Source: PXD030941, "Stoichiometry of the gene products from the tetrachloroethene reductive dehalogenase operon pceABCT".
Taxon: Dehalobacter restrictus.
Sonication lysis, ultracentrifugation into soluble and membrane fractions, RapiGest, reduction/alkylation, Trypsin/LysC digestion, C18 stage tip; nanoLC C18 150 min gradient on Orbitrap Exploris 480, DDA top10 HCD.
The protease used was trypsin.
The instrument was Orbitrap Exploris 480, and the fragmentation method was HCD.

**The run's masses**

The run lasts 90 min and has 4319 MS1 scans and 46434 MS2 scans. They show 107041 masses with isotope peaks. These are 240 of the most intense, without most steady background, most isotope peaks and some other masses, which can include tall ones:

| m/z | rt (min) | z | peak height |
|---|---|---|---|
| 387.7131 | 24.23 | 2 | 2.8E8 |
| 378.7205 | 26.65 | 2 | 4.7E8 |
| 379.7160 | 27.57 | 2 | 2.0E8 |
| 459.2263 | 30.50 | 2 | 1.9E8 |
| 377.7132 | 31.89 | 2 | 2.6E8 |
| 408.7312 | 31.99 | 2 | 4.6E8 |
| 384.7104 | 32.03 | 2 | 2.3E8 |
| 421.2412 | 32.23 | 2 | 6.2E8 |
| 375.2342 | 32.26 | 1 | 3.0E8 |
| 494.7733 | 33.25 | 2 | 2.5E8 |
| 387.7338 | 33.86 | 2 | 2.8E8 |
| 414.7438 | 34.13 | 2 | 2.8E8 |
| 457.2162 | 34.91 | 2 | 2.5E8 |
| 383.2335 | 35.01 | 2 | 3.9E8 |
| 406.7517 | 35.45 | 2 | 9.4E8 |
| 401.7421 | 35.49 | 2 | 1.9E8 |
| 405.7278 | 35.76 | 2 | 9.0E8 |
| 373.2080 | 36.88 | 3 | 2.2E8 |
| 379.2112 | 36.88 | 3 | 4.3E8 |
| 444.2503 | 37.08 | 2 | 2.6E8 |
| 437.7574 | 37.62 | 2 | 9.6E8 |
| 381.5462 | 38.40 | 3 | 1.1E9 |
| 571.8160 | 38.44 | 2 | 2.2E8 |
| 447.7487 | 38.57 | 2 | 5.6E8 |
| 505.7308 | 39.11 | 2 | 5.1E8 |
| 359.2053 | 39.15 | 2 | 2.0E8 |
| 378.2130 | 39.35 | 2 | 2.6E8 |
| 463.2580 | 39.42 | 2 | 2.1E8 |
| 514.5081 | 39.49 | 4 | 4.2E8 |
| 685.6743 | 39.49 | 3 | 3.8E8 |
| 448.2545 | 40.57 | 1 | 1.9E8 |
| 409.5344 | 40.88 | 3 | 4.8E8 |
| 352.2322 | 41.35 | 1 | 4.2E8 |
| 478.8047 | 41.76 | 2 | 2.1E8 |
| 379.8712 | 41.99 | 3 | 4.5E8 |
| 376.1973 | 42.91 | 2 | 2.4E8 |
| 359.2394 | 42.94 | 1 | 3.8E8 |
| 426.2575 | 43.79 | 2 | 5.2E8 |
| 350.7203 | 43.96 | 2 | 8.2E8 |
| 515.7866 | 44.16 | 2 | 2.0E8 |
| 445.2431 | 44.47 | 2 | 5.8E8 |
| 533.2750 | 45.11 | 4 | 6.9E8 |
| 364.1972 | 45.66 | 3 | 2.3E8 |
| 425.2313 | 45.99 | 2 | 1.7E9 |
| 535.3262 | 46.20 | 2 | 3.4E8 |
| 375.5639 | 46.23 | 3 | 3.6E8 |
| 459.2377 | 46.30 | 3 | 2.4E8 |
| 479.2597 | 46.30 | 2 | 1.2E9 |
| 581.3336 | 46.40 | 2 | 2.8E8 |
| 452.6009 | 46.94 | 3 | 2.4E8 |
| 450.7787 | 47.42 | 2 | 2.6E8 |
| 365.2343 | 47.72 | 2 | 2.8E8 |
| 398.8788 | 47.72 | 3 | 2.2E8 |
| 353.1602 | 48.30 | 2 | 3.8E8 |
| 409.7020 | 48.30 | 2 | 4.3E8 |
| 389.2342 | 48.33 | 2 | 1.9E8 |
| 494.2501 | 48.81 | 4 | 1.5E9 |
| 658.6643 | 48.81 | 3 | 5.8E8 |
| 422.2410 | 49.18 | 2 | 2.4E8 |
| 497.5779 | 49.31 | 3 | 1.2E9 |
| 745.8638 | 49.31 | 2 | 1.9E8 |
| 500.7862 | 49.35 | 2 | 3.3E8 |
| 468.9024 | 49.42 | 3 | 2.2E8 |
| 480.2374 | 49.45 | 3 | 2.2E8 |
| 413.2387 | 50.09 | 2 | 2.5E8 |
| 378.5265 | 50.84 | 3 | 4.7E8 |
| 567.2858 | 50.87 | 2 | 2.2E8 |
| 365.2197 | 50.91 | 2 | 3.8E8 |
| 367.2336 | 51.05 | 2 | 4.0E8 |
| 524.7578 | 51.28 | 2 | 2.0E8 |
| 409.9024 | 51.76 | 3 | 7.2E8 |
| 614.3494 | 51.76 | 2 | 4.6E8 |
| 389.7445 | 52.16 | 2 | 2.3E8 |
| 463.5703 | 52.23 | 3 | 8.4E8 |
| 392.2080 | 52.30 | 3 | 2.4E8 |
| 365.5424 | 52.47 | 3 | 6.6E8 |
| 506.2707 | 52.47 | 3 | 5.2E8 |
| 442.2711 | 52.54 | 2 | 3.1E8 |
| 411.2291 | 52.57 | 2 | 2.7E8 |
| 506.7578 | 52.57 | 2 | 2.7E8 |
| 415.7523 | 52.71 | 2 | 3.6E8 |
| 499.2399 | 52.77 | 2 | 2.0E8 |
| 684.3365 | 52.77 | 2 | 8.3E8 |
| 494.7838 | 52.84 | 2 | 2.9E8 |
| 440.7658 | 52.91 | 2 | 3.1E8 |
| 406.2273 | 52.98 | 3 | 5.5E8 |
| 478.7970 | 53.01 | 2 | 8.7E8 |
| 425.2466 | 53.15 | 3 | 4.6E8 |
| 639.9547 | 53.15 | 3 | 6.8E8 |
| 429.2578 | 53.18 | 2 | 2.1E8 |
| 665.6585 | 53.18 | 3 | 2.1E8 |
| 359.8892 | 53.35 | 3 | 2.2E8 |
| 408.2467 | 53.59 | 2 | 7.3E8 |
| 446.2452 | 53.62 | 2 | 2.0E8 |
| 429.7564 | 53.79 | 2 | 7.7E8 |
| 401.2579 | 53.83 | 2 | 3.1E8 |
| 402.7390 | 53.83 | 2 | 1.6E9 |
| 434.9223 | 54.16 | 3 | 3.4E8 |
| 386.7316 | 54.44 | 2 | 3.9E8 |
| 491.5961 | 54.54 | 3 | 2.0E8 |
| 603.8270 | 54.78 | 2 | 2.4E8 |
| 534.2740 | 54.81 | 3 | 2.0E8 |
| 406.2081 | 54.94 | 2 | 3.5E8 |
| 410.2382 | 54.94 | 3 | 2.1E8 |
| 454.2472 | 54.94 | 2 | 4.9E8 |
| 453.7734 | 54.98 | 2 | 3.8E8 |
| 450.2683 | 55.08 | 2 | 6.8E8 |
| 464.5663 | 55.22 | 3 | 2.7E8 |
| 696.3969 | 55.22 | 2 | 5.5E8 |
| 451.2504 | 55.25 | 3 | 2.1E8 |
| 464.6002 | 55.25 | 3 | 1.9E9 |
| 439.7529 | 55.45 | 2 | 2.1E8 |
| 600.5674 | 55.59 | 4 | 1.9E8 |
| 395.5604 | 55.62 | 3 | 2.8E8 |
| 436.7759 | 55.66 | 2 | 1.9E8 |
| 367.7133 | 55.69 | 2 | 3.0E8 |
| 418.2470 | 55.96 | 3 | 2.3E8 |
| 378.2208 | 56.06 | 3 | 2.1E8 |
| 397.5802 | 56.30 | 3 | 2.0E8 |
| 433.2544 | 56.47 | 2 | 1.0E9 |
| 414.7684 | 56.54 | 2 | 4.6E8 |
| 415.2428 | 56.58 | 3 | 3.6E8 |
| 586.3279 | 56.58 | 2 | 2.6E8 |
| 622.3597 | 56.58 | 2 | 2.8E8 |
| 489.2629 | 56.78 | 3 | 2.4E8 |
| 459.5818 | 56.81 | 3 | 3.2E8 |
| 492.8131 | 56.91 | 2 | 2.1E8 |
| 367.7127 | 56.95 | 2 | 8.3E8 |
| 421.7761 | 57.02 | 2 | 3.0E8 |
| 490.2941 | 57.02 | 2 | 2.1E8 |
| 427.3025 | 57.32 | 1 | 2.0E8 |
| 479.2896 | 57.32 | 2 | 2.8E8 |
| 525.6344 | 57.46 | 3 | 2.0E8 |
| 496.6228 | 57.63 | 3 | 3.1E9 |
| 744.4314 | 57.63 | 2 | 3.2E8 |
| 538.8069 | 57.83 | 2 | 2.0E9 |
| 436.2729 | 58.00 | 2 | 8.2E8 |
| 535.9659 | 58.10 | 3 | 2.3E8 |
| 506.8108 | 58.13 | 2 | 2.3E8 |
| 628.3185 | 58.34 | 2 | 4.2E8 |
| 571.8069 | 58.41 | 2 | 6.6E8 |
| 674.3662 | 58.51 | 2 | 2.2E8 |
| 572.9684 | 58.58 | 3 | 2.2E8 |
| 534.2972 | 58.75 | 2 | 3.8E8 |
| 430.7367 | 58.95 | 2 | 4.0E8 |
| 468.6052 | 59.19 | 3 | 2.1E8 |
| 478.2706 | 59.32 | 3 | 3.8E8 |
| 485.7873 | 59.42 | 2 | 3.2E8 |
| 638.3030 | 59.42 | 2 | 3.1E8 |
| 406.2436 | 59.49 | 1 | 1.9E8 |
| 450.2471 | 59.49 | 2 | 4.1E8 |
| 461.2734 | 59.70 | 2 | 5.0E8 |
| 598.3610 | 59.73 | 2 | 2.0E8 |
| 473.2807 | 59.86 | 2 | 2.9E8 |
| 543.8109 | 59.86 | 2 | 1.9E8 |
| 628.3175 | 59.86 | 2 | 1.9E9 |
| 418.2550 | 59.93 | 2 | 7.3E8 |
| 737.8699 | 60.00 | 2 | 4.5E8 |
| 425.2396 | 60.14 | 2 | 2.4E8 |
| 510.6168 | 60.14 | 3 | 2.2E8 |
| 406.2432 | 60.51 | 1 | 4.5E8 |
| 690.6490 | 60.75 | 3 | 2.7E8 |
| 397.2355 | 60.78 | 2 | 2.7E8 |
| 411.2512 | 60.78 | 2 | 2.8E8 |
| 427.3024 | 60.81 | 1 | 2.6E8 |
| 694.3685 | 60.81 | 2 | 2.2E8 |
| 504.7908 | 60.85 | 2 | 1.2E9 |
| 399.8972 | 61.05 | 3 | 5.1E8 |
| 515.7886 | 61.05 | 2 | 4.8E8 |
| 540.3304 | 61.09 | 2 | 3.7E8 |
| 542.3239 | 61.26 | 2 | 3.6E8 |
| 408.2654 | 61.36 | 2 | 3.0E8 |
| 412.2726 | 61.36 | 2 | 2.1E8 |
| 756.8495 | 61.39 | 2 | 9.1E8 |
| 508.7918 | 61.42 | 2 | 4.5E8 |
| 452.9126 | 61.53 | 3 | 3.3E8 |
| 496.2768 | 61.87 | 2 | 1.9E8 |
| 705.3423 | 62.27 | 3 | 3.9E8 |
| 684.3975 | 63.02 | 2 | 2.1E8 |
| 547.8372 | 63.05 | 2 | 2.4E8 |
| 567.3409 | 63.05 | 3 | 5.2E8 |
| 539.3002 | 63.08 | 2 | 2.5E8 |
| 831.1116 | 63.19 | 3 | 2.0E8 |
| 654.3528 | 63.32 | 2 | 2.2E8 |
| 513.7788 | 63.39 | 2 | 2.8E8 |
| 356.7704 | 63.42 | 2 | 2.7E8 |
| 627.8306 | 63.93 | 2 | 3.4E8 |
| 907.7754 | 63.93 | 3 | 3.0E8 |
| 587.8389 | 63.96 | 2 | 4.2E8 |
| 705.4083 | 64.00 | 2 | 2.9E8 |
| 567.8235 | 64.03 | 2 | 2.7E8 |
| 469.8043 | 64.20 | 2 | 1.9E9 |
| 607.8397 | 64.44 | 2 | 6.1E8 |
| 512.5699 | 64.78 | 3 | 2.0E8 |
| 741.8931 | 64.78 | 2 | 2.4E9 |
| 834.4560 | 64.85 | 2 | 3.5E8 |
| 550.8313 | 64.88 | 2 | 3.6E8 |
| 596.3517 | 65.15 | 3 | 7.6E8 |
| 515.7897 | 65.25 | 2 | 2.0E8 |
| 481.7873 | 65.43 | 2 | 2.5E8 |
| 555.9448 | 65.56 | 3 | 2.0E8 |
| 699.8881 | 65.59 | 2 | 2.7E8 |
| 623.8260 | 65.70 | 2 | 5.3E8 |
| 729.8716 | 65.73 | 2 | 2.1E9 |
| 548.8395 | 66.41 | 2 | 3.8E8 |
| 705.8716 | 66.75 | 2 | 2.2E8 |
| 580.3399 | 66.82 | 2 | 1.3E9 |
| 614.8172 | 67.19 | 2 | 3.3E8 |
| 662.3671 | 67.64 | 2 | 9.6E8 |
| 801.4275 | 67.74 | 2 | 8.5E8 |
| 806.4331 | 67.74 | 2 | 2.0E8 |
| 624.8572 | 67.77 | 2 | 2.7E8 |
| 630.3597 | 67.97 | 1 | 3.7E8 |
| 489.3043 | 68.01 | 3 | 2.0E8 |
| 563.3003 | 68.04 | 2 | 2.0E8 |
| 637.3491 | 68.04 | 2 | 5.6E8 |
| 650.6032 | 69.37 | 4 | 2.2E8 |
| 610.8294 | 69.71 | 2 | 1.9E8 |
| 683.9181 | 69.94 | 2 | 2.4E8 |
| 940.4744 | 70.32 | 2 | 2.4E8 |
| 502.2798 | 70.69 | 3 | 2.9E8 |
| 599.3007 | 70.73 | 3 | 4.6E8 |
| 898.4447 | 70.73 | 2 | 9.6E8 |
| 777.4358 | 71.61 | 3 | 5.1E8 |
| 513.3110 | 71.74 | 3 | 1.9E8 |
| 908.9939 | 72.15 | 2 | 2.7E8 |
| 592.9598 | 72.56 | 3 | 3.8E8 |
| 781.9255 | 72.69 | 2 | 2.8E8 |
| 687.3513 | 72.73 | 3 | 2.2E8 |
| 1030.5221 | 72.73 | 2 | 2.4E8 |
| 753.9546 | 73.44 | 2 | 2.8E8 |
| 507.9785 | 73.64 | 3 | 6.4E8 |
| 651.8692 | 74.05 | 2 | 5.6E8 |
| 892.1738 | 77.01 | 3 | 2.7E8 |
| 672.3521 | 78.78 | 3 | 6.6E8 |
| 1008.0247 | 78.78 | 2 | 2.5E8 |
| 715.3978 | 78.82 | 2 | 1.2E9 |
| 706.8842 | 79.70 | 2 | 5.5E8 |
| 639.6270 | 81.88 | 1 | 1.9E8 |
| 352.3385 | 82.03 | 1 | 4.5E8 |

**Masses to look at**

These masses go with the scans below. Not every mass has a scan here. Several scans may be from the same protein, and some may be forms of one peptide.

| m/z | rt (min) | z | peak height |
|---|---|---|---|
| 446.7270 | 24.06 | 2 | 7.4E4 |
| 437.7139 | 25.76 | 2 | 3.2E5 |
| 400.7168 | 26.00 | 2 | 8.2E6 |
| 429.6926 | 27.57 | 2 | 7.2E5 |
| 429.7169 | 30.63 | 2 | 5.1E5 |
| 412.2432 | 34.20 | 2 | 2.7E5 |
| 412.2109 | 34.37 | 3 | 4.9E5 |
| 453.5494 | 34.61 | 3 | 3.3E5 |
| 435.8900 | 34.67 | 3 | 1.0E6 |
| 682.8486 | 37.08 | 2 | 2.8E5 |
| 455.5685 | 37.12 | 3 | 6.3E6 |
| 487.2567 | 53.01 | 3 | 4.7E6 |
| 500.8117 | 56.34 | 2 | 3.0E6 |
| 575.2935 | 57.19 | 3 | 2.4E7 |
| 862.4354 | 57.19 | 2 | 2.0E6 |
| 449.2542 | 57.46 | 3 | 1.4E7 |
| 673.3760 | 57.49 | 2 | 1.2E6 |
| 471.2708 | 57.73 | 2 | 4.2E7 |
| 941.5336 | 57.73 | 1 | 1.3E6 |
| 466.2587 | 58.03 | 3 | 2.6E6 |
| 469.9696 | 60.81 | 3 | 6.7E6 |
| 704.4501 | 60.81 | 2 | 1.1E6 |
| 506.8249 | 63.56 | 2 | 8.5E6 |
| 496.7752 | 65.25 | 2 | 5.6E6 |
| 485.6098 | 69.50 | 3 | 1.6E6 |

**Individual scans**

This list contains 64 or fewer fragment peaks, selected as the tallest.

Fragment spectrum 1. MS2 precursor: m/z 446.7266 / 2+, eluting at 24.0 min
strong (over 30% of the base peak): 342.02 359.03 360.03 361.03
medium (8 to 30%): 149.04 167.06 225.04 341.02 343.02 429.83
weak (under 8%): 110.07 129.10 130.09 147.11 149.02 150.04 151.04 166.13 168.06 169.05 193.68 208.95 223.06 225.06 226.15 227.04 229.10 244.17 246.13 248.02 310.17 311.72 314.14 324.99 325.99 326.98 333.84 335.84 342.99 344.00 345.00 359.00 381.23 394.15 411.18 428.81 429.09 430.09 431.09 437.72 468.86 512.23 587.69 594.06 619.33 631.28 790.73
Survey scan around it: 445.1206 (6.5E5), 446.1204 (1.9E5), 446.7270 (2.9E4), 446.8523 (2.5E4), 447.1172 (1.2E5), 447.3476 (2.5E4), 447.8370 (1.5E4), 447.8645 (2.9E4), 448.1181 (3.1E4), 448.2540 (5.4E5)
Peptide: C(cam)IHTHPK (fairly high)
Protein: GTPase HflX (hflX, A0A857DMF2)
Identified fragments: 244.17 = y2, 246.13 = a2, 147.11 = y1, 110.07 = immonium H, 619.33 = y5, 129.10 = y1-18, 512.23 = b4, 226.15 = y2-18, 411.18 = b3, 631.28 = b5-18, 437.72 = p-18(2+), 130.09 = y1-17, 381.23 = y3, 310.17 = y5(2+)

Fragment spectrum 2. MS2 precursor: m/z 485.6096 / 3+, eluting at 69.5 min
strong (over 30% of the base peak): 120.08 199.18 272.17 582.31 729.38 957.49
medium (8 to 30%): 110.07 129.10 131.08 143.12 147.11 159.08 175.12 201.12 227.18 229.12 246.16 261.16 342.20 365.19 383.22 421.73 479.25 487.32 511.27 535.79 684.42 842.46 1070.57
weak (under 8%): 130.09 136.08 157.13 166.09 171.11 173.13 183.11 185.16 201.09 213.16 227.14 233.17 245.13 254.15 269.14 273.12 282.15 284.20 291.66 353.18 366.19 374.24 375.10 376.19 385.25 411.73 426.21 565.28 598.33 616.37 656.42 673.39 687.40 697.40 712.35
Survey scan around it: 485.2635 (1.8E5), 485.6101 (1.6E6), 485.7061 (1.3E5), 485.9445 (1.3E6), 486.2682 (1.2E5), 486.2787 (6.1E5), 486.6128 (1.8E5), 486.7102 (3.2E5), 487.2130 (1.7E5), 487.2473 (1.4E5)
Peptide: TGLILDIFAQHAR (high)
Protein: GTPase HflX (hflX, A0A857DMF2)
Identified fragments: 729.38 = y6, 582.31 = y5, 120.08 = immonium F, 957.49 = y8, 199.18 = internal LI-28, 159.08 = b2, 342.20 = internal ILD, 110.07 = immonium H, 201.12 = internal LD-28, 842.46 = y7, 511.27 = y4, 175.12 = y1, 227.18 = internal LI, 1070.57 = y9, 383.22 = y3, 229.12 = internal LD, 131.08 = a2, 535.79 = y9(2+), 365.19 = y6(2+), 421.73 = y7(2+), 479.25 = y8(2+), 246.16 = y2, 143.12 = internal GL-28, 171.11 = internal GL, 254.15 = b3-18, 284.20 = internal GLI, 712.35 = y6-17, 291.66 = y5(2+), 366.19 = y3-17, 565.28 = y5-17, 385.25 = b4, 376.19 = internal DIF

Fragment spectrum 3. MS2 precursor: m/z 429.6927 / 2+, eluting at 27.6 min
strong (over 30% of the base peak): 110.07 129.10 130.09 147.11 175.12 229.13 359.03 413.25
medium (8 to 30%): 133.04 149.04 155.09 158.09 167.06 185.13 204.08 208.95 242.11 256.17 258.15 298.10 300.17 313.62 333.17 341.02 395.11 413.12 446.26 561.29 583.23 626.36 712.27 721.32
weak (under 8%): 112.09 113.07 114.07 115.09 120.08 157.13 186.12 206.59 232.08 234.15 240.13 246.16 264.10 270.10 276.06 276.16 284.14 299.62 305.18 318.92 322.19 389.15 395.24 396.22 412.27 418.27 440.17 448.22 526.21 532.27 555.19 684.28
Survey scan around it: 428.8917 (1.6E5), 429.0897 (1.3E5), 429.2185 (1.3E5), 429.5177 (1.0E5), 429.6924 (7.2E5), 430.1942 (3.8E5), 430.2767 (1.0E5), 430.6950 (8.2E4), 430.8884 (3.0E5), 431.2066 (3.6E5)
Peptide: HC(cam)DLGEK (high)
Protein: Adenosylcobinamide amidohydrolase (GQ588_01730, A0A857DE01)
Identified fragments: 110.07 = immonium H, 129.10 = y1-18, 147.11 = y1, 130.09 = y1-17, 721.32 = y6, 446.26 = y4, 413.12 = b3, 298.10 = b2, 583.23 = b5, 712.27 = b6, 258.15 = y2-18, 395.11 = b3-18, 333.17 = y3, 561.29 = y5, 133.04 = immonium C(cam), 684.28 = a6, 526.21 = b4, 276.16 = y2, 389.15 = internal C(cam)DL, 270.10 = a2

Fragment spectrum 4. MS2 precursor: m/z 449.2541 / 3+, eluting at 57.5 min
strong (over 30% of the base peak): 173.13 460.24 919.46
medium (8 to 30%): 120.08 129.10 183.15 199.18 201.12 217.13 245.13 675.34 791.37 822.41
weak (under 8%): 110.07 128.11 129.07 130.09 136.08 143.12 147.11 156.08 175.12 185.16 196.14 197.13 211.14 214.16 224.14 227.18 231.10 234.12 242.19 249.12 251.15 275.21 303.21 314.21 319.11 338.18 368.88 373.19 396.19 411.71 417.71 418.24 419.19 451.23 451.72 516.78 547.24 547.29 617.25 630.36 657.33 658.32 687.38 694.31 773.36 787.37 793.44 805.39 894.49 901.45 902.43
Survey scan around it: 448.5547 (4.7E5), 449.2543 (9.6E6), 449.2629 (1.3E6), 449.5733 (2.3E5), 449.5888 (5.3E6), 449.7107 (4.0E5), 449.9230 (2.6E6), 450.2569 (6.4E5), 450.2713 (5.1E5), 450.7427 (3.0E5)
Peptide: SIIIPFQEDRK (high)
Protein: Adenosylcobinamide amidohydrolase (GQ588_01730, A0A857DE01)
Identified fragments: 173.13 = a2, 460.24 = y7(2+), 919.46 = y7, 199.18 = internal II-28, 675.34 = y5, 822.41 = y6, 201.12 = b2, 217.13 = internal PF-28, 120.08 = immonium F, 183.15 = internal IP-28, 245.13 = internal PF, 129.10 = y1-18, 227.18 = internal II, 516.78 = y8(2+), 303.21 = y2, 547.29 = y4, 411.71 = y6(2+), 451.72 = y7-17(2+), 147.11 = y1, 658.32 = y5-17, 418.24 = y3, 130.09 = y1-17, 314.21 = b3, 211.14 = internal IP, 373.19 = internal PFQ, 657.33 = y5-18, 902.43 = y7-17, 617.25 = internal PFQED, 451.23 = y7-18(2+), 805.39 = y6-17, 901.45 = y7-18, 773.36 = internal PFQEDR, 338.18 = y5(2+)

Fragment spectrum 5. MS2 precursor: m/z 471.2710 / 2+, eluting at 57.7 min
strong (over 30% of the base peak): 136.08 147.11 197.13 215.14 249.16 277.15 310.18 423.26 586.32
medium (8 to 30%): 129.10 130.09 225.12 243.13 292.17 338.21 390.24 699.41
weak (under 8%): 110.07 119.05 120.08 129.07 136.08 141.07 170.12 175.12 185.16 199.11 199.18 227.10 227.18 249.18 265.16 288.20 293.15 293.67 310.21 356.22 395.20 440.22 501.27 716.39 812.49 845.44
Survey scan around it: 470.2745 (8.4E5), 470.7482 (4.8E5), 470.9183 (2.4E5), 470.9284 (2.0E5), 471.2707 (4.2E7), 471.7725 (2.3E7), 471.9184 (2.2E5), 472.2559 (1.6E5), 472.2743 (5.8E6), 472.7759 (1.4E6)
Peptide: ELIYIYK (high)
Protein: Homocitrate synthase (nifV, A0A857DKU3)
Identified fragments: 310.18 = y2, 586.32 = y4, 136.08 = immonium Y, 215.14 = a2, 277.15 = internal IY, 249.16 = internal IY-28, 147.11 = y1, 423.26 = y3, 699.41 = y5, 129.10 = y1-18, 130.09 = y1-17, 243.13 = b2, 338.21 = b3-18, 390.24 = internal LIY, 292.17 = y2-18, 225.12 = b2-18, 440.22 = internal YIY, 199.18 = internal LI-28, 293.15 = y2-17, 501.27 = b4-18, 812.49 = y6, 227.18 = internal LI, 356.22 = b3, 293.67 = y4(2+)

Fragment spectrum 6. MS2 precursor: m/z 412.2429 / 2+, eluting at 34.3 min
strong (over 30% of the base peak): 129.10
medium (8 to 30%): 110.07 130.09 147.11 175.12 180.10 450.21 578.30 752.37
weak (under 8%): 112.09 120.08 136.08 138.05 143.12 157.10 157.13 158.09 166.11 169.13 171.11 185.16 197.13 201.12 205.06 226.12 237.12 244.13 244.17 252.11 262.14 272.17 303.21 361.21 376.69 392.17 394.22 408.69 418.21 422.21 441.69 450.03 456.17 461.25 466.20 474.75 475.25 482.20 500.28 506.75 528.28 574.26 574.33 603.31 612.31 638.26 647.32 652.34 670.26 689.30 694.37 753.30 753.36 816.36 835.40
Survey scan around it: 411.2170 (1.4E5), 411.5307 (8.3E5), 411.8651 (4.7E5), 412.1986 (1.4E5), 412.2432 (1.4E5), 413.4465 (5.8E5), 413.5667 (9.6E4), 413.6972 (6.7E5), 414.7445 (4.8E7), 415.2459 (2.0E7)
Peptide: unidentified

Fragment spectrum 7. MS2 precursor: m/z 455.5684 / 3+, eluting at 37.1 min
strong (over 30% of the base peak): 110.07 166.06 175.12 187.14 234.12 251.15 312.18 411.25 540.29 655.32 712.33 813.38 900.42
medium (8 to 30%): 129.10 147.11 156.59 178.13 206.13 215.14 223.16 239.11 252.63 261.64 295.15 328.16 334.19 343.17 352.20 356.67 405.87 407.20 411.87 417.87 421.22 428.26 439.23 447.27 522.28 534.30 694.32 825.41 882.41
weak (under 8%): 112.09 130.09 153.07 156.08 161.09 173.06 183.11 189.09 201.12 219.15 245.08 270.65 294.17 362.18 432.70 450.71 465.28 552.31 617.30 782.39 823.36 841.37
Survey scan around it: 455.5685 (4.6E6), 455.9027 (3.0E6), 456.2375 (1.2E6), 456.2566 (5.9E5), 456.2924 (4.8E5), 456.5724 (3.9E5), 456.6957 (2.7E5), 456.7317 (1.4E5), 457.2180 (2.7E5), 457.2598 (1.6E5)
Peptide: IHTLSTGDEVHR (high)
Protein: Adenosylcobinamide amidohydrolase (GQ588_01730, A0A857DE01)
Identified fragments: 110.07 = immonium H, 187.14 = internal TL-28, 251.15 = b2, 900.42 = y8, 712.33 = y6, 312.18 = y2, 411.25 = y3, 175.12 = y1, 540.29 = y4, 655.32 = y5, 813.38 = y7, 352.20 = b3, 261.64 = y4-18(2+), 522.28 = y4-18, 239.11 = internal HT, 223.16 = a2, 215.14 = internal TL, 328.16 = y5(2+), 417.87 = y11(3+), 156.59 = y2(2+), 534.30 = b5-18, 334.19 = b3-18, 407.20 = y7(2+), 882.41 = y8-18, 206.13 = y3(2+), 447.27 = b4-18, 356.67 = y6(2+), 825.41 = b8, 295.15 = y2-17, 439.23 = internal HTLS, 450.71 = y8(2+), 552.31 = b5, 465.28 = b4, 173.06 = internal GD, 201.12 = internal LS, 189.09 = internal ST, 294.17 = y2-18, 161.09 = internal ST-28, 112.09 = immonium R-17, 270.65 = y4(2+), 617.30 = y11-18(2+), 245.08 = internal DE, 183.11 = internal LS-18

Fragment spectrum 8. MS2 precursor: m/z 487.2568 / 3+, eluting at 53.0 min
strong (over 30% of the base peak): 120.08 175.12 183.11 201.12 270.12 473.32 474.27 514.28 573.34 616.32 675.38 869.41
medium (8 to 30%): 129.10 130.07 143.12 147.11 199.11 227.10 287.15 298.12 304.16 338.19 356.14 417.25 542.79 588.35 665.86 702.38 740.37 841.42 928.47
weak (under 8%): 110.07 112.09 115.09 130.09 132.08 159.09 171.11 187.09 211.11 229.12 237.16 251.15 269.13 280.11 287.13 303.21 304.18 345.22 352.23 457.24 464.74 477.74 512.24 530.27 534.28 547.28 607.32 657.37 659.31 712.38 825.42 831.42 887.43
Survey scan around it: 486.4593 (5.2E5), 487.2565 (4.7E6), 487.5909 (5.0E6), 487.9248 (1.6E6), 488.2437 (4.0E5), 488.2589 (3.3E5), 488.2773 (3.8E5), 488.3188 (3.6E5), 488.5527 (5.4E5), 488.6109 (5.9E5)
Peptide: EVFRPEEVGLER (high)
Protein: Homocitrate synthase (nifV, A0A857DKU3)
Identified fragments: 474.27 = y4, 616.32 = y10(2+), 120.08 = immonium F, 869.41 = b7-18, 201.12 = a2, 514.28 = b4-18, 573.34 = y5, 175.12 = y1, 740.37 = b6-18, 542.79 = y9(2+), 928.47 = y8, 702.38 = y6, 227.10 = internal PE, 143.12 = internal GL-28, 304.16 = y2, 417.25 = y3, 199.11 = internal PE-28, 356.14 = internal PEE, 665.86 = y11(2+), 171.11 = internal GL, 112.09 = immonium R-17, 534.28 = y9-17(2+), 607.32 = y10-18(2+), 512.24 = internal RPEE, 229.12 = b2, 887.43 = b7, 287.13 = y2-17, 464.74 = y8(2+), 211.11 = b2-18, 530.27 = internal FRPE, 304.18 = internal FR, 457.24 = y4-17, 831.42 = y7

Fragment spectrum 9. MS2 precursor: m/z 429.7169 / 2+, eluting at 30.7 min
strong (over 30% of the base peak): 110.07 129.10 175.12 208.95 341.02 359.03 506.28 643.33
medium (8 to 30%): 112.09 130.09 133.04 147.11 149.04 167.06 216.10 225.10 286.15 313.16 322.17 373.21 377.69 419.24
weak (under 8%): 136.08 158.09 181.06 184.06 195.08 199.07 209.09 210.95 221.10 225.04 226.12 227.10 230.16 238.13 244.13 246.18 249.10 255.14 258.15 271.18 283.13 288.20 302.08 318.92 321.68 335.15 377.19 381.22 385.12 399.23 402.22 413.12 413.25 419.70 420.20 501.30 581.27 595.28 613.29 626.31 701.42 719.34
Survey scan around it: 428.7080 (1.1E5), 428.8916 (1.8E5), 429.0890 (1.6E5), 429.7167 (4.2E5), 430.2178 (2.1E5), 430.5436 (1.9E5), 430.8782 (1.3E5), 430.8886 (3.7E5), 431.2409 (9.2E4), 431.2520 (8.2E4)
Peptide: SQHSMLR (high)
Protein: Adenosylcobinamide amidohydrolase (GQ588_01730, A0A857DE01)
Identified fragments: 110.07 = immonium H, 643.33 = y5, 506.28 = y4, 175.12 = y1, 322.17 = y5(2+), 313.16 = y5-18(2+), 216.10 = b2, 419.24 = y3, 377.69 = y6-17(2+), 112.09 = immonium R-17, 158.09 = y1-17, 335.15 = b3-18, 377.19 = y6-18(2+), 626.31 = y5-17, 199.07 = b2-17, 288.20 = y2, 271.18 = y2-17

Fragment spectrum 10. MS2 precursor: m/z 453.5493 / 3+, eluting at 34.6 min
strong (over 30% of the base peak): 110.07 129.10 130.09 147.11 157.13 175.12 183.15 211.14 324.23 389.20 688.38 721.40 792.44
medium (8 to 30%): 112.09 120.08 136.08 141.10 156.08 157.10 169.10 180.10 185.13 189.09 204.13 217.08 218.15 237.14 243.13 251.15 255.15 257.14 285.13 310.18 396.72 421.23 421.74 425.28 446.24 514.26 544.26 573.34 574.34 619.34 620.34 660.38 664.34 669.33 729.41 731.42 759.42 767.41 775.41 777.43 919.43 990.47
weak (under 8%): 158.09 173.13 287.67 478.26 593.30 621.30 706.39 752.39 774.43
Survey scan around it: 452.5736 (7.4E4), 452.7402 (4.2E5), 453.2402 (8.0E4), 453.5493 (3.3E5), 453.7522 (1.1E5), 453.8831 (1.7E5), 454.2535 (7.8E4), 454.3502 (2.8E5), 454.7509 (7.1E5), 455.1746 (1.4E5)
Peptide: VGDPASYHEAQGK (high)
Protein: Adenosylcobinamide amidohydrolase (GQ588_01730, A0A857DE01)
Identified fragments: 110.07 = immonium H, 129.10 = a2, 147.11 = y1, 130.09 = y1-17, 544.26 = y10(2+), 136.08 = immonium Y, 669.33 = y6, 204.13 = y2, 919.43 = y8, 157.10 = b2, 514.26 = y5-18, 990.47 = y9

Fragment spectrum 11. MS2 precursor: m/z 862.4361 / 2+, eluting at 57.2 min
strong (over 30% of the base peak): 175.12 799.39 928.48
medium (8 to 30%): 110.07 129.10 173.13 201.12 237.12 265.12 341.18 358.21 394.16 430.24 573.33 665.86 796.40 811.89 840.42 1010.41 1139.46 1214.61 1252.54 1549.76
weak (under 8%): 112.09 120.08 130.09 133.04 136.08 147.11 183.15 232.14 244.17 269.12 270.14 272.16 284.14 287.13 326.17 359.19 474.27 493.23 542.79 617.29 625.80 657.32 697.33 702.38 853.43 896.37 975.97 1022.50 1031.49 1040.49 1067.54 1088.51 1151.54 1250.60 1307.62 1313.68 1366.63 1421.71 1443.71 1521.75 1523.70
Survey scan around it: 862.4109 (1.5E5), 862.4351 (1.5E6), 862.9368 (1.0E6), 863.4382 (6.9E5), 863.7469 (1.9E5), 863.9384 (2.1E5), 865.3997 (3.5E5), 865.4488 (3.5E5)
Relative to scan 8, this peptide measures about 264.11 Da heavier. Shared peaks include scan 8's y1, y4, y5, y6, y8, y9(2+) and y11(2+). Moved by the same mass: that scan's b2 to 493.23 (b4 here), b7 to 1151.54 (b9 here).
Peptide: TYEVFRPEEVGLER (high)
Protein: Homocitrate synthase (nifV, A0A857DKU3)
Identified fragments: 175.12 = y1, 928.48 = y8, 237.12 = a2, 394.16 = b3, 265.12 = b2, 573.33 = y5, 665.86 = y11(2+), 796.40 = b6, 1214.61 = y10-17, 1549.76 = b13, 853.43 = p-18(2+), 1151.54 = b9, 1067.54 = y9-17, 702.38 = y6, 120.08 = immonium F, 1022.50 = b8, 136.08 = immonium Y, 287.13 = y2-17, 1313.68 = y11-17, 617.29 = b10-17(2+), 112.09 = immonium R-17, 493.23 = b4, 1307.62 = b11, 1250.60 = b10, 625.80 = b10(2+), 1521.75 = a13, 474.27 = y4, 542.79 = y9(2+)
Probable second peptide in the scan: TVSAILENYQEEDGR (2+), giving 201.12 = b2, 232.14 = y2, 359.19 = b4, 896.37 = y7, 1010.41 = y8, 1139.46 = y9, 1252.54 = y10, 1523.70 = y13

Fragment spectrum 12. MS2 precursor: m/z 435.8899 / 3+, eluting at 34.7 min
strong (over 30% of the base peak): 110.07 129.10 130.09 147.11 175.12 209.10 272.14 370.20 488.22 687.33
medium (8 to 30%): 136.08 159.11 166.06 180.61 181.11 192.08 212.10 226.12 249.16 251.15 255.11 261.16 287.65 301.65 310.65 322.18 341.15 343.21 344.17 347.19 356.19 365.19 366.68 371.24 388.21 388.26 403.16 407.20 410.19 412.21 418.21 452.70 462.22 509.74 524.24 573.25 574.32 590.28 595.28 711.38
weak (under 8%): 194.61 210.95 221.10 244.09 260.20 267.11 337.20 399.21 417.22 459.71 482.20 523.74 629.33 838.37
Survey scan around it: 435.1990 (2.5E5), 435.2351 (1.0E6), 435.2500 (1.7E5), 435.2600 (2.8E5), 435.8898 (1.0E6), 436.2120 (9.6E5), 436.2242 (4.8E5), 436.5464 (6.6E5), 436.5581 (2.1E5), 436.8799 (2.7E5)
Peptide: AHESGIHADGALK (high)
Protein: Homocitrate synthase (nifV, A0A857DKU3)
Identified fragments: 110.07 = immonium H, 129.10 = y1-18, 147.11 = y1, 130.09 = y1-17, 209.10 = b2, 488.22 = b10(2+), 595.28 = b6, 574.32 = y6, 412.21 = y12(3+), 356.19 = y7(2+), 181.11 = a2, 366.68 = b7(2+), 388.26 = y4, 711.38 = y7, 244.09 = internal ADG, 459.71 = b9(2+), 260.20 = y2, 523.74 = b11(2+), 482.20 = b5

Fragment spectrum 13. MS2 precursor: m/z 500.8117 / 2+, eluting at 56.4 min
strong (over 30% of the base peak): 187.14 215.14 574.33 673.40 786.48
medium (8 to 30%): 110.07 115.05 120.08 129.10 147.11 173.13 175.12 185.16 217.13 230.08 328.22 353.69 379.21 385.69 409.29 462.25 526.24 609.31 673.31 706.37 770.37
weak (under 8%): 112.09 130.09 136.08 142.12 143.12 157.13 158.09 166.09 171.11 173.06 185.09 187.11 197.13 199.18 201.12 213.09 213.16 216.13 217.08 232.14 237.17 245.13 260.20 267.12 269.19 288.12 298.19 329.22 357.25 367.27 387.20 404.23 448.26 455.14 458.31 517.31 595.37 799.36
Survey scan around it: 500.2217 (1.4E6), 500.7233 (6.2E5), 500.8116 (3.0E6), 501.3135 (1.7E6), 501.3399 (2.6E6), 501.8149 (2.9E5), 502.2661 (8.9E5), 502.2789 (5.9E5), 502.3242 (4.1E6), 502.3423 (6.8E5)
Peptide: TILVGLQTR (high)
Protein: GTPase HflX (hflX, A0A857DMF2)
Identified fragments: 187.14 = a2, 786.48 = y7, 574.33 = y5, 673.40 = y6, 215.14 = b2, 175.12 = y1, 185.16 = internal LV-28, 328.22 = b3, 158.09 = y1-17, 143.12 = internal GL-28, 517.31 = y4, 213.16 = internal LV, 404.23 = y3, 197.13 = b2-18, 171.11 = internal GL, 112.09 = immonium R-17, 387.20 = y3-17
Probable second peptide in the scan: GGDPFM(ox)FGR (2+), giving 115.05 = b2, 230.08 = b3, 232.14 = y2, 379.21 = y3, 526.24 = y4, 673.31 = y5, 770.37 = y6

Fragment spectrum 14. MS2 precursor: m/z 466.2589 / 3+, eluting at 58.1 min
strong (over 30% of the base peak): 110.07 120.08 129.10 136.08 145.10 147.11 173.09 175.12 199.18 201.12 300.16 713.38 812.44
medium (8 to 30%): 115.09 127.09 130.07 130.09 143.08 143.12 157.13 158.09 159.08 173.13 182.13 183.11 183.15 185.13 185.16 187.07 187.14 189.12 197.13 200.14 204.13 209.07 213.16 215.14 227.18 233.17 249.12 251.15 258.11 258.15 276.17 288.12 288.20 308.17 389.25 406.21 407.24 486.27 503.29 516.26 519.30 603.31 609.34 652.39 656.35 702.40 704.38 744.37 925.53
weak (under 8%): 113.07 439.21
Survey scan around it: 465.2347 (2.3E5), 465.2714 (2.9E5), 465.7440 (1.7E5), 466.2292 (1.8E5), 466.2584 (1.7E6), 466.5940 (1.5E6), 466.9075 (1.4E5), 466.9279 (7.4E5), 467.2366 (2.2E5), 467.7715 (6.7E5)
Peptide: TADALIVGHLMQK (high)
Protein: GTPase HflX (hflX, A0A857DMF2)
Identified fragments: 145.10 = a2, 110.07 = immonium H, 129.10 = y1-18, 812.44 = y7, 147.11 = y1, 713.38 = y6, 173.09 = b2, 300.16 = internal DAL, 130.09 = y1-17, 925.53 = y8, 258.11 = internal ADA, 308.17 = internal GHL, 656.35 = y5, 258.15 = y2-17, 406.21 = y3, 407.24 = internal IVGH, 288.12 = b3, 519.30 = y4, 439.21 = internal GHLM

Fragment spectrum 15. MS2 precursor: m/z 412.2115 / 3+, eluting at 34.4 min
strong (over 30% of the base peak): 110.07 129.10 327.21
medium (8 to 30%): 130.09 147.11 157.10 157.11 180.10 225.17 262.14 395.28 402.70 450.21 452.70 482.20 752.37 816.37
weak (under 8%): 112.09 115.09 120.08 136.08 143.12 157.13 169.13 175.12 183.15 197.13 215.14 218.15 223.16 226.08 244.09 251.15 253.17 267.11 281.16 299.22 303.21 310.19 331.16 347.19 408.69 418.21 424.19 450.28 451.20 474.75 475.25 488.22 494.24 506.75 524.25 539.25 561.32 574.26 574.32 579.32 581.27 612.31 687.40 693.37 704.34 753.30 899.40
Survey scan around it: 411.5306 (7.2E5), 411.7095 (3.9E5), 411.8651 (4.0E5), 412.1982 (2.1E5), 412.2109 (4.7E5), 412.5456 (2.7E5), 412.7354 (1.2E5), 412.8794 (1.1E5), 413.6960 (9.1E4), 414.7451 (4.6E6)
Against scan 12, the neutral mass is about 71.04 Da lighter. Recurring here: that scan's y1 and y6. Moved by the same mass, divided by the ion's charge: scan 12's b6 to 524.25 (b5 here), b7(2+) to 331.16 (b6(2+) here), b9(2+) to 424.19 (b8(2+) here), b10(2+) to 452.70 (b9(2+) here), b11(2+) to 488.22 (b10(2+) here).
Peptide: HESGIHADGALK (high)
Protein: Homocitrate synthase (nifV, A0A857DKU3)
Identified fragments: 129.10 = y1-18, 110.07 = immonium H, 147.11 = y1, 130.09 = y1-17, 452.70 = b9(2+), 574.32 = y6, 524.25 = b5, 331.16 = b6(2+), 488.22 = b10(2+), 424.19 = b8(2+), 267.11 = b2, 693.37 = y7-18, 244.09 = internal ADG, 347.19 = y7-18(2+)

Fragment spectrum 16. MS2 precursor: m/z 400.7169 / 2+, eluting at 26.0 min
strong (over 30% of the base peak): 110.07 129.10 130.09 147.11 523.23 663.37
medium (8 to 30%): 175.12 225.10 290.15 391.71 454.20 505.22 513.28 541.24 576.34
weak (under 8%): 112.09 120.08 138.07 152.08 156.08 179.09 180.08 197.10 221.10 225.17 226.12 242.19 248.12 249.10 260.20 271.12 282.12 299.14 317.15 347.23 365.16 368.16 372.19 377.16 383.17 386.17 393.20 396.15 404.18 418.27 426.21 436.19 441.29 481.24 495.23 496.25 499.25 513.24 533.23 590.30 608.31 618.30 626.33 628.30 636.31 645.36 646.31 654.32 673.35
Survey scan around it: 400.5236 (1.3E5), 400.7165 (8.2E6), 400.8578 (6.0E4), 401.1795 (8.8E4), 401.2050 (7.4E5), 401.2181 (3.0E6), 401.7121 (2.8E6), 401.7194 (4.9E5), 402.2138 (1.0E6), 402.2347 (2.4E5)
Peptide: HSGTASIK (high)
Protein: Homocitrate synthase (nifV, A0A857DKU3)
Identified fragments: 110.07 = immonium H, 147.11 = y1, 663.37 = y7, 130.09 = y1-17, 523.23 = b6-18, 129.10 = y1-18, 541.24 = b6, 225.10 = b2, 391.71 = p-18(2+), 576.34 = y6, 454.20 = b5, 260.20 = y2, 636.31 = b7-18, 347.23 = y3, 436.19 = b5-18, 197.10 = a2, 626.33 = a7, 383.17 = b4, 645.36 = y7-18, 317.15 = internal SGTA, 418.27 = y4, 365.16 = b4-18, 654.32 = b7, 426.21 = a5, 513.24 = a6, 242.19 = y2-18, 271.12 = b6(2+), 282.12 = b3

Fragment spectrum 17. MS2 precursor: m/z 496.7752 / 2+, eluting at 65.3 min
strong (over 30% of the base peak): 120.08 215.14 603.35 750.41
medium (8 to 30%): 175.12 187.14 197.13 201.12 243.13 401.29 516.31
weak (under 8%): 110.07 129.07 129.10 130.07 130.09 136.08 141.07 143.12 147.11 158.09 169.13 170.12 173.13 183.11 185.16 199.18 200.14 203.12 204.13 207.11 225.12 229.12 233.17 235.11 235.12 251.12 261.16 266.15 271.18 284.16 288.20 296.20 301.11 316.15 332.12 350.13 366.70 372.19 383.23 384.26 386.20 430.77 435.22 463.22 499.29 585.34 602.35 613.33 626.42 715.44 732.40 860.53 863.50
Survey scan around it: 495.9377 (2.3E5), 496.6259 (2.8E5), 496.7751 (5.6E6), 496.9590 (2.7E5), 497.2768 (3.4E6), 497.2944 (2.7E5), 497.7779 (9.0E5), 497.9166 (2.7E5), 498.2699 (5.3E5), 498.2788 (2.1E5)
Peptide: ELFSDLIR (high)
Protein: GTPase HflX (hflX, A0A857DMF2)
Identified fragments: 120.08 = immonium F, 603.35 = y5, 750.41 = y6, 215.14 = a2, 401.29 = y3, 516.31 = y4, 175.12 = y1, 243.13 = b2, 201.12 = internal DL-28, 288.20 = y2, 207.11 = internal FS-28, 225.12 = b2-18, 233.17 = internal LF-28, 732.40 = y6-18, 350.13 = internal FSD, 271.18 = y2-17, 316.15 = internal SDL, 235.11 = internal FS, 372.19 = b3-18, 585.34 = y5-18, 863.50 = y7, 332.12 = internal FSD-18, 463.22 = internal LFSD, 261.16 = internal LF, 499.29 = y4-17, 158.09 = y1-17, 229.12 = internal DL, 384.26 = y3-17, 366.70 = y6-18(2+)

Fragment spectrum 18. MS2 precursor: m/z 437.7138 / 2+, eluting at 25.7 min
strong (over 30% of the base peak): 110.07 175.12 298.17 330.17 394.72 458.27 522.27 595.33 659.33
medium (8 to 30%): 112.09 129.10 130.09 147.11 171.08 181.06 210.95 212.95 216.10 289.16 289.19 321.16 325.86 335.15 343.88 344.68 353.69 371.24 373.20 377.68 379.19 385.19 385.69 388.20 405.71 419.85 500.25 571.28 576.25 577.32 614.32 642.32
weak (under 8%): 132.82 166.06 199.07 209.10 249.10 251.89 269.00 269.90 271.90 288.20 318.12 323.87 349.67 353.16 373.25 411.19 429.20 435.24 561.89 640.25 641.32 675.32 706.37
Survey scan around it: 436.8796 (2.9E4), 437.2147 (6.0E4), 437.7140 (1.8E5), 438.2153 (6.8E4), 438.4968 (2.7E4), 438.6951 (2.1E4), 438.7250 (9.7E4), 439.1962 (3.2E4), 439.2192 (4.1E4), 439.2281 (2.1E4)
Relative to scan 9, this peptide measures about 15.99 Da heavier. Recurring here: that scan's b2, y1 and y2. Shifted by that mass, divided by the ion's charge: that scan's y3 to 435.24, y4 to 522.27, y5 to 659.33, y5(2+) to 330.17.
Peptide: SQHSM(ox)LR (high)
Protein: Adenosylcobinamide amidohydrolase (GQ588_01730, A0A857DE01)
Identified fragments: 110.07 = immonium H, 595.33 = y5-64, 458.27 = y4-64, 298.17 = y5-64(2+), 522.27 = y4, 330.17 = y5(2+), 175.12 = y1, 659.33 = y5, 216.10 = b2, 371.24 = y3-64, 321.16 = y5-18(2+), 335.15 = b3-18, 405.71 = p-64(2+), 385.69 = y6-17(2+), 112.09 = immonium R-17, 385.19 = y6-18(2+), 199.07 = b2-17, 353.16 = b3, 435.24 = y3, 641.32 = y5-18, 429.20 = p-17(2+), 288.20 = y2

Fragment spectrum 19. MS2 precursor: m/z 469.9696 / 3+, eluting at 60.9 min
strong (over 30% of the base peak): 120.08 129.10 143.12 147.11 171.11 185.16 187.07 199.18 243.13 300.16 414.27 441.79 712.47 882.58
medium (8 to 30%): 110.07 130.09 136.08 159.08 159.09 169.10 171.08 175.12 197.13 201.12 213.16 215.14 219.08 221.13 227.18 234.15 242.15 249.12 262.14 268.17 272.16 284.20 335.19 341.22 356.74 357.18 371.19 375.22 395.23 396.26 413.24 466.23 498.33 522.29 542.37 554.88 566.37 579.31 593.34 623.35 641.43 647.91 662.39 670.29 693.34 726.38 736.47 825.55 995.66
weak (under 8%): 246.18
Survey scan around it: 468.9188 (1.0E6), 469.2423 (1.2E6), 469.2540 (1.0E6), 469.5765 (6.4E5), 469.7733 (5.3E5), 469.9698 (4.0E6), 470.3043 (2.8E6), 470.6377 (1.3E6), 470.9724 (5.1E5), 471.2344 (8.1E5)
Peptide: LGELIGLAVKPAVK (high)
Protein: Adenosylcobinamide amidohydrolase (GQ588_01730, A0A857DE01)
Identified fragments: 882.58 = y9, 300.16 = b3, 414.27 = y4, 171.11 = b2, 712.47 = y7, 129.10 = y1-18, 147.11 = y1, 143.12 = a2, 243.13 = internal EL, 187.07 = internal GE, 199.18 = internal LI-28, 441.79 = y9(2+), 542.37 = y5, 641.43 = y6, 130.09 = y1-17, 498.33 = y10(2+), 215.14 = internal EL-28, 995.66 = y10, 242.15 = internal GLA, 227.18 = internal LI, 825.55 = y8, 341.22 = internal GLAV, 396.26 = y4-18, 284.20 = internal LIG, 272.16 = a3, 159.08 = internal GE-28, 413.24 = b4, 268.17 = internal PAV, 356.74 = y7(2+), 395.23 = b4-18, 647.91 = y13(2+), 169.10 = internal PA, 554.88 = y11(2+), 246.18 = y2

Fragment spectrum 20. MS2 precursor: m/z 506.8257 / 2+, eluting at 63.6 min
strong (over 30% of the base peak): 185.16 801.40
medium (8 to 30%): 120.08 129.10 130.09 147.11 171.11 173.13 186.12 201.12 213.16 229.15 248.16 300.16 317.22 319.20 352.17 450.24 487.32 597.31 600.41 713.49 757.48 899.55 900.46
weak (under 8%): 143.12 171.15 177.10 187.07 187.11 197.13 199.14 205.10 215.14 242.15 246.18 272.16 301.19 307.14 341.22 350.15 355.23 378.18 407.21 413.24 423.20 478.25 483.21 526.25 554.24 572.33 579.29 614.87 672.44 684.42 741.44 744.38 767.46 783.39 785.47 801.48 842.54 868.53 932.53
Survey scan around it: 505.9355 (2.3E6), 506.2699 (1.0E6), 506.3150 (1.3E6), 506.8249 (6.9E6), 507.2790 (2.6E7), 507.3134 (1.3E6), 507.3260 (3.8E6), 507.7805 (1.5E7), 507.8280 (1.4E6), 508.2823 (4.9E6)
Relative to scan 19, this peptide measures about 395.25 Da lighter. The peaks in common include scan 19's b2, b3, b4, y1 and y2. Moved by the same mass: scan 19's y7 to 317.22 (y3 here), y9 to 487.32 (y5 here), y10 to 600.41 (y6 here).
Peptide: LGELIGLAVK (high)
Protein: Adenosylcobinamide amidohydrolase (GQ588_01730, A0A857DE01)
Identified fragments: 899.55 = y9, 487.32 = y5, 300.16 = b3, 600.41 = y6, 171.11 = b2, 129.10 = y1-18, 229.15 = y2-17, 147.11 = y1, 713.49 = y7, 317.22 = y3, 130.09 = y1-17, 842.54 = y8, 143.12 = a2, 242.15 = internal GLA, 355.23 = internal IGLA, 413.24 = b4, 246.18 = y2, 767.46 = b8, 341.22 = internal GLAV, 272.16 = a3

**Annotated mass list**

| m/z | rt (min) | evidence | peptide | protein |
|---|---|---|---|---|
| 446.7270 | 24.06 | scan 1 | C(cam)IHTHPK | hflX |
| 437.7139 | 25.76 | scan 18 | SQHSM(ox)LR | Adenosylcobinamide amidohydrolase (A0A857DE01) |
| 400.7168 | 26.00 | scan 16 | HSGTASIK | nifV |
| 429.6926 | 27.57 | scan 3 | HC(cam)DLGEK | Adenosylcobinamide amidohydrolase (A0A857DE01) |
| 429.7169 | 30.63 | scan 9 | SQHSMLR | Adenosylcobinamide amidohydrolase (A0A857DE01) |
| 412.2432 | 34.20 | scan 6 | not assigned | - |
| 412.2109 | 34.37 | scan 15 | HESGIHADGALK | nifV |
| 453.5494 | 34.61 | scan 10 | VGDPASYHEAQGK | Adenosylcobinamide amidohydrolase (A0A857DE01) |
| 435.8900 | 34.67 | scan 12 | AHESGIHADGALK | nifV |
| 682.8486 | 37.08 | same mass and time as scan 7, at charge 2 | IHTLSTGDEVHR | Adenosylcobinamide amidohydrolase (A0A857DE01) |
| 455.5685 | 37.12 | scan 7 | IHTLSTGDEVHR | Adenosylcobinamide amidohydrolase (A0A857DE01) |
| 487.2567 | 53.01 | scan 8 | EVFRPEEVGLER | nifV |
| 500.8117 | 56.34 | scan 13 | TILVGLQTR | hflX |
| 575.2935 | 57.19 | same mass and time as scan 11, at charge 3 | TYEVFRPEEVGLER | nifV |
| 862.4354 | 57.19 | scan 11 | TYEVFRPEEVGLER | nifV |
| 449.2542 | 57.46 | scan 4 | SIIIPFQEDRK | Adenosylcobinamide amidohydrolase (A0A857DE01) |
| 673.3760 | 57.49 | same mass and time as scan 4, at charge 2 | SIIIPFQEDRK | Adenosylcobinamide amidohydrolase (A0A857DE01) |
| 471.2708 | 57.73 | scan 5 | ELIYIYK | nifV |
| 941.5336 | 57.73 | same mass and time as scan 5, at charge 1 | ELIYIYK | nifV |
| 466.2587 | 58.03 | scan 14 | TADALIVGHLMQK | hflX |
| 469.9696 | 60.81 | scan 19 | LGELIGLAVKPAVK | Adenosylcobinamide amidohydrolase (A0A857DE01) |
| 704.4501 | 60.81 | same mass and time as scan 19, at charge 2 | LGELIGLAVKPAVK | Adenosylcobinamide amidohydrolase (A0A857DE01) |
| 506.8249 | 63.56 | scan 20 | LGELIGLAVK | Adenosylcobinamide amidohydrolase (A0A857DE01) |
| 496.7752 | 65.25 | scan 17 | ELFSDLIR | hflX |
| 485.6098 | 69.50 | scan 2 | TGLILDIFAQHAR | hflX |

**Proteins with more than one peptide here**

- Scans 1, 2, 13, 14 and 17: 5 peptides of GTPase HflX (hflX, A0A857DMF2). These scans cover residues 92-98, 186-194, 218-230, 286-298 and 540-547 of its 601 residues.
- Scans 3, 4, 7, 9, 10, 18, 19 and 20: 7 peptides of Adenosylcobinamide amidohydrolase (GQ588_01730, A0A857DE01). These scans cover residues 3-14, 18-28, 123-135, 217-230, 243-249 and 265-271 of its 367 residues.
- Scans 5, 8, 11, 12, 15 and 16: 6 peptides of Homocitrate synthase (nifV, A0A857DKU3). These scans cover residues 287-299, 303-316, 323-330 and 367-373 of its 379 residues.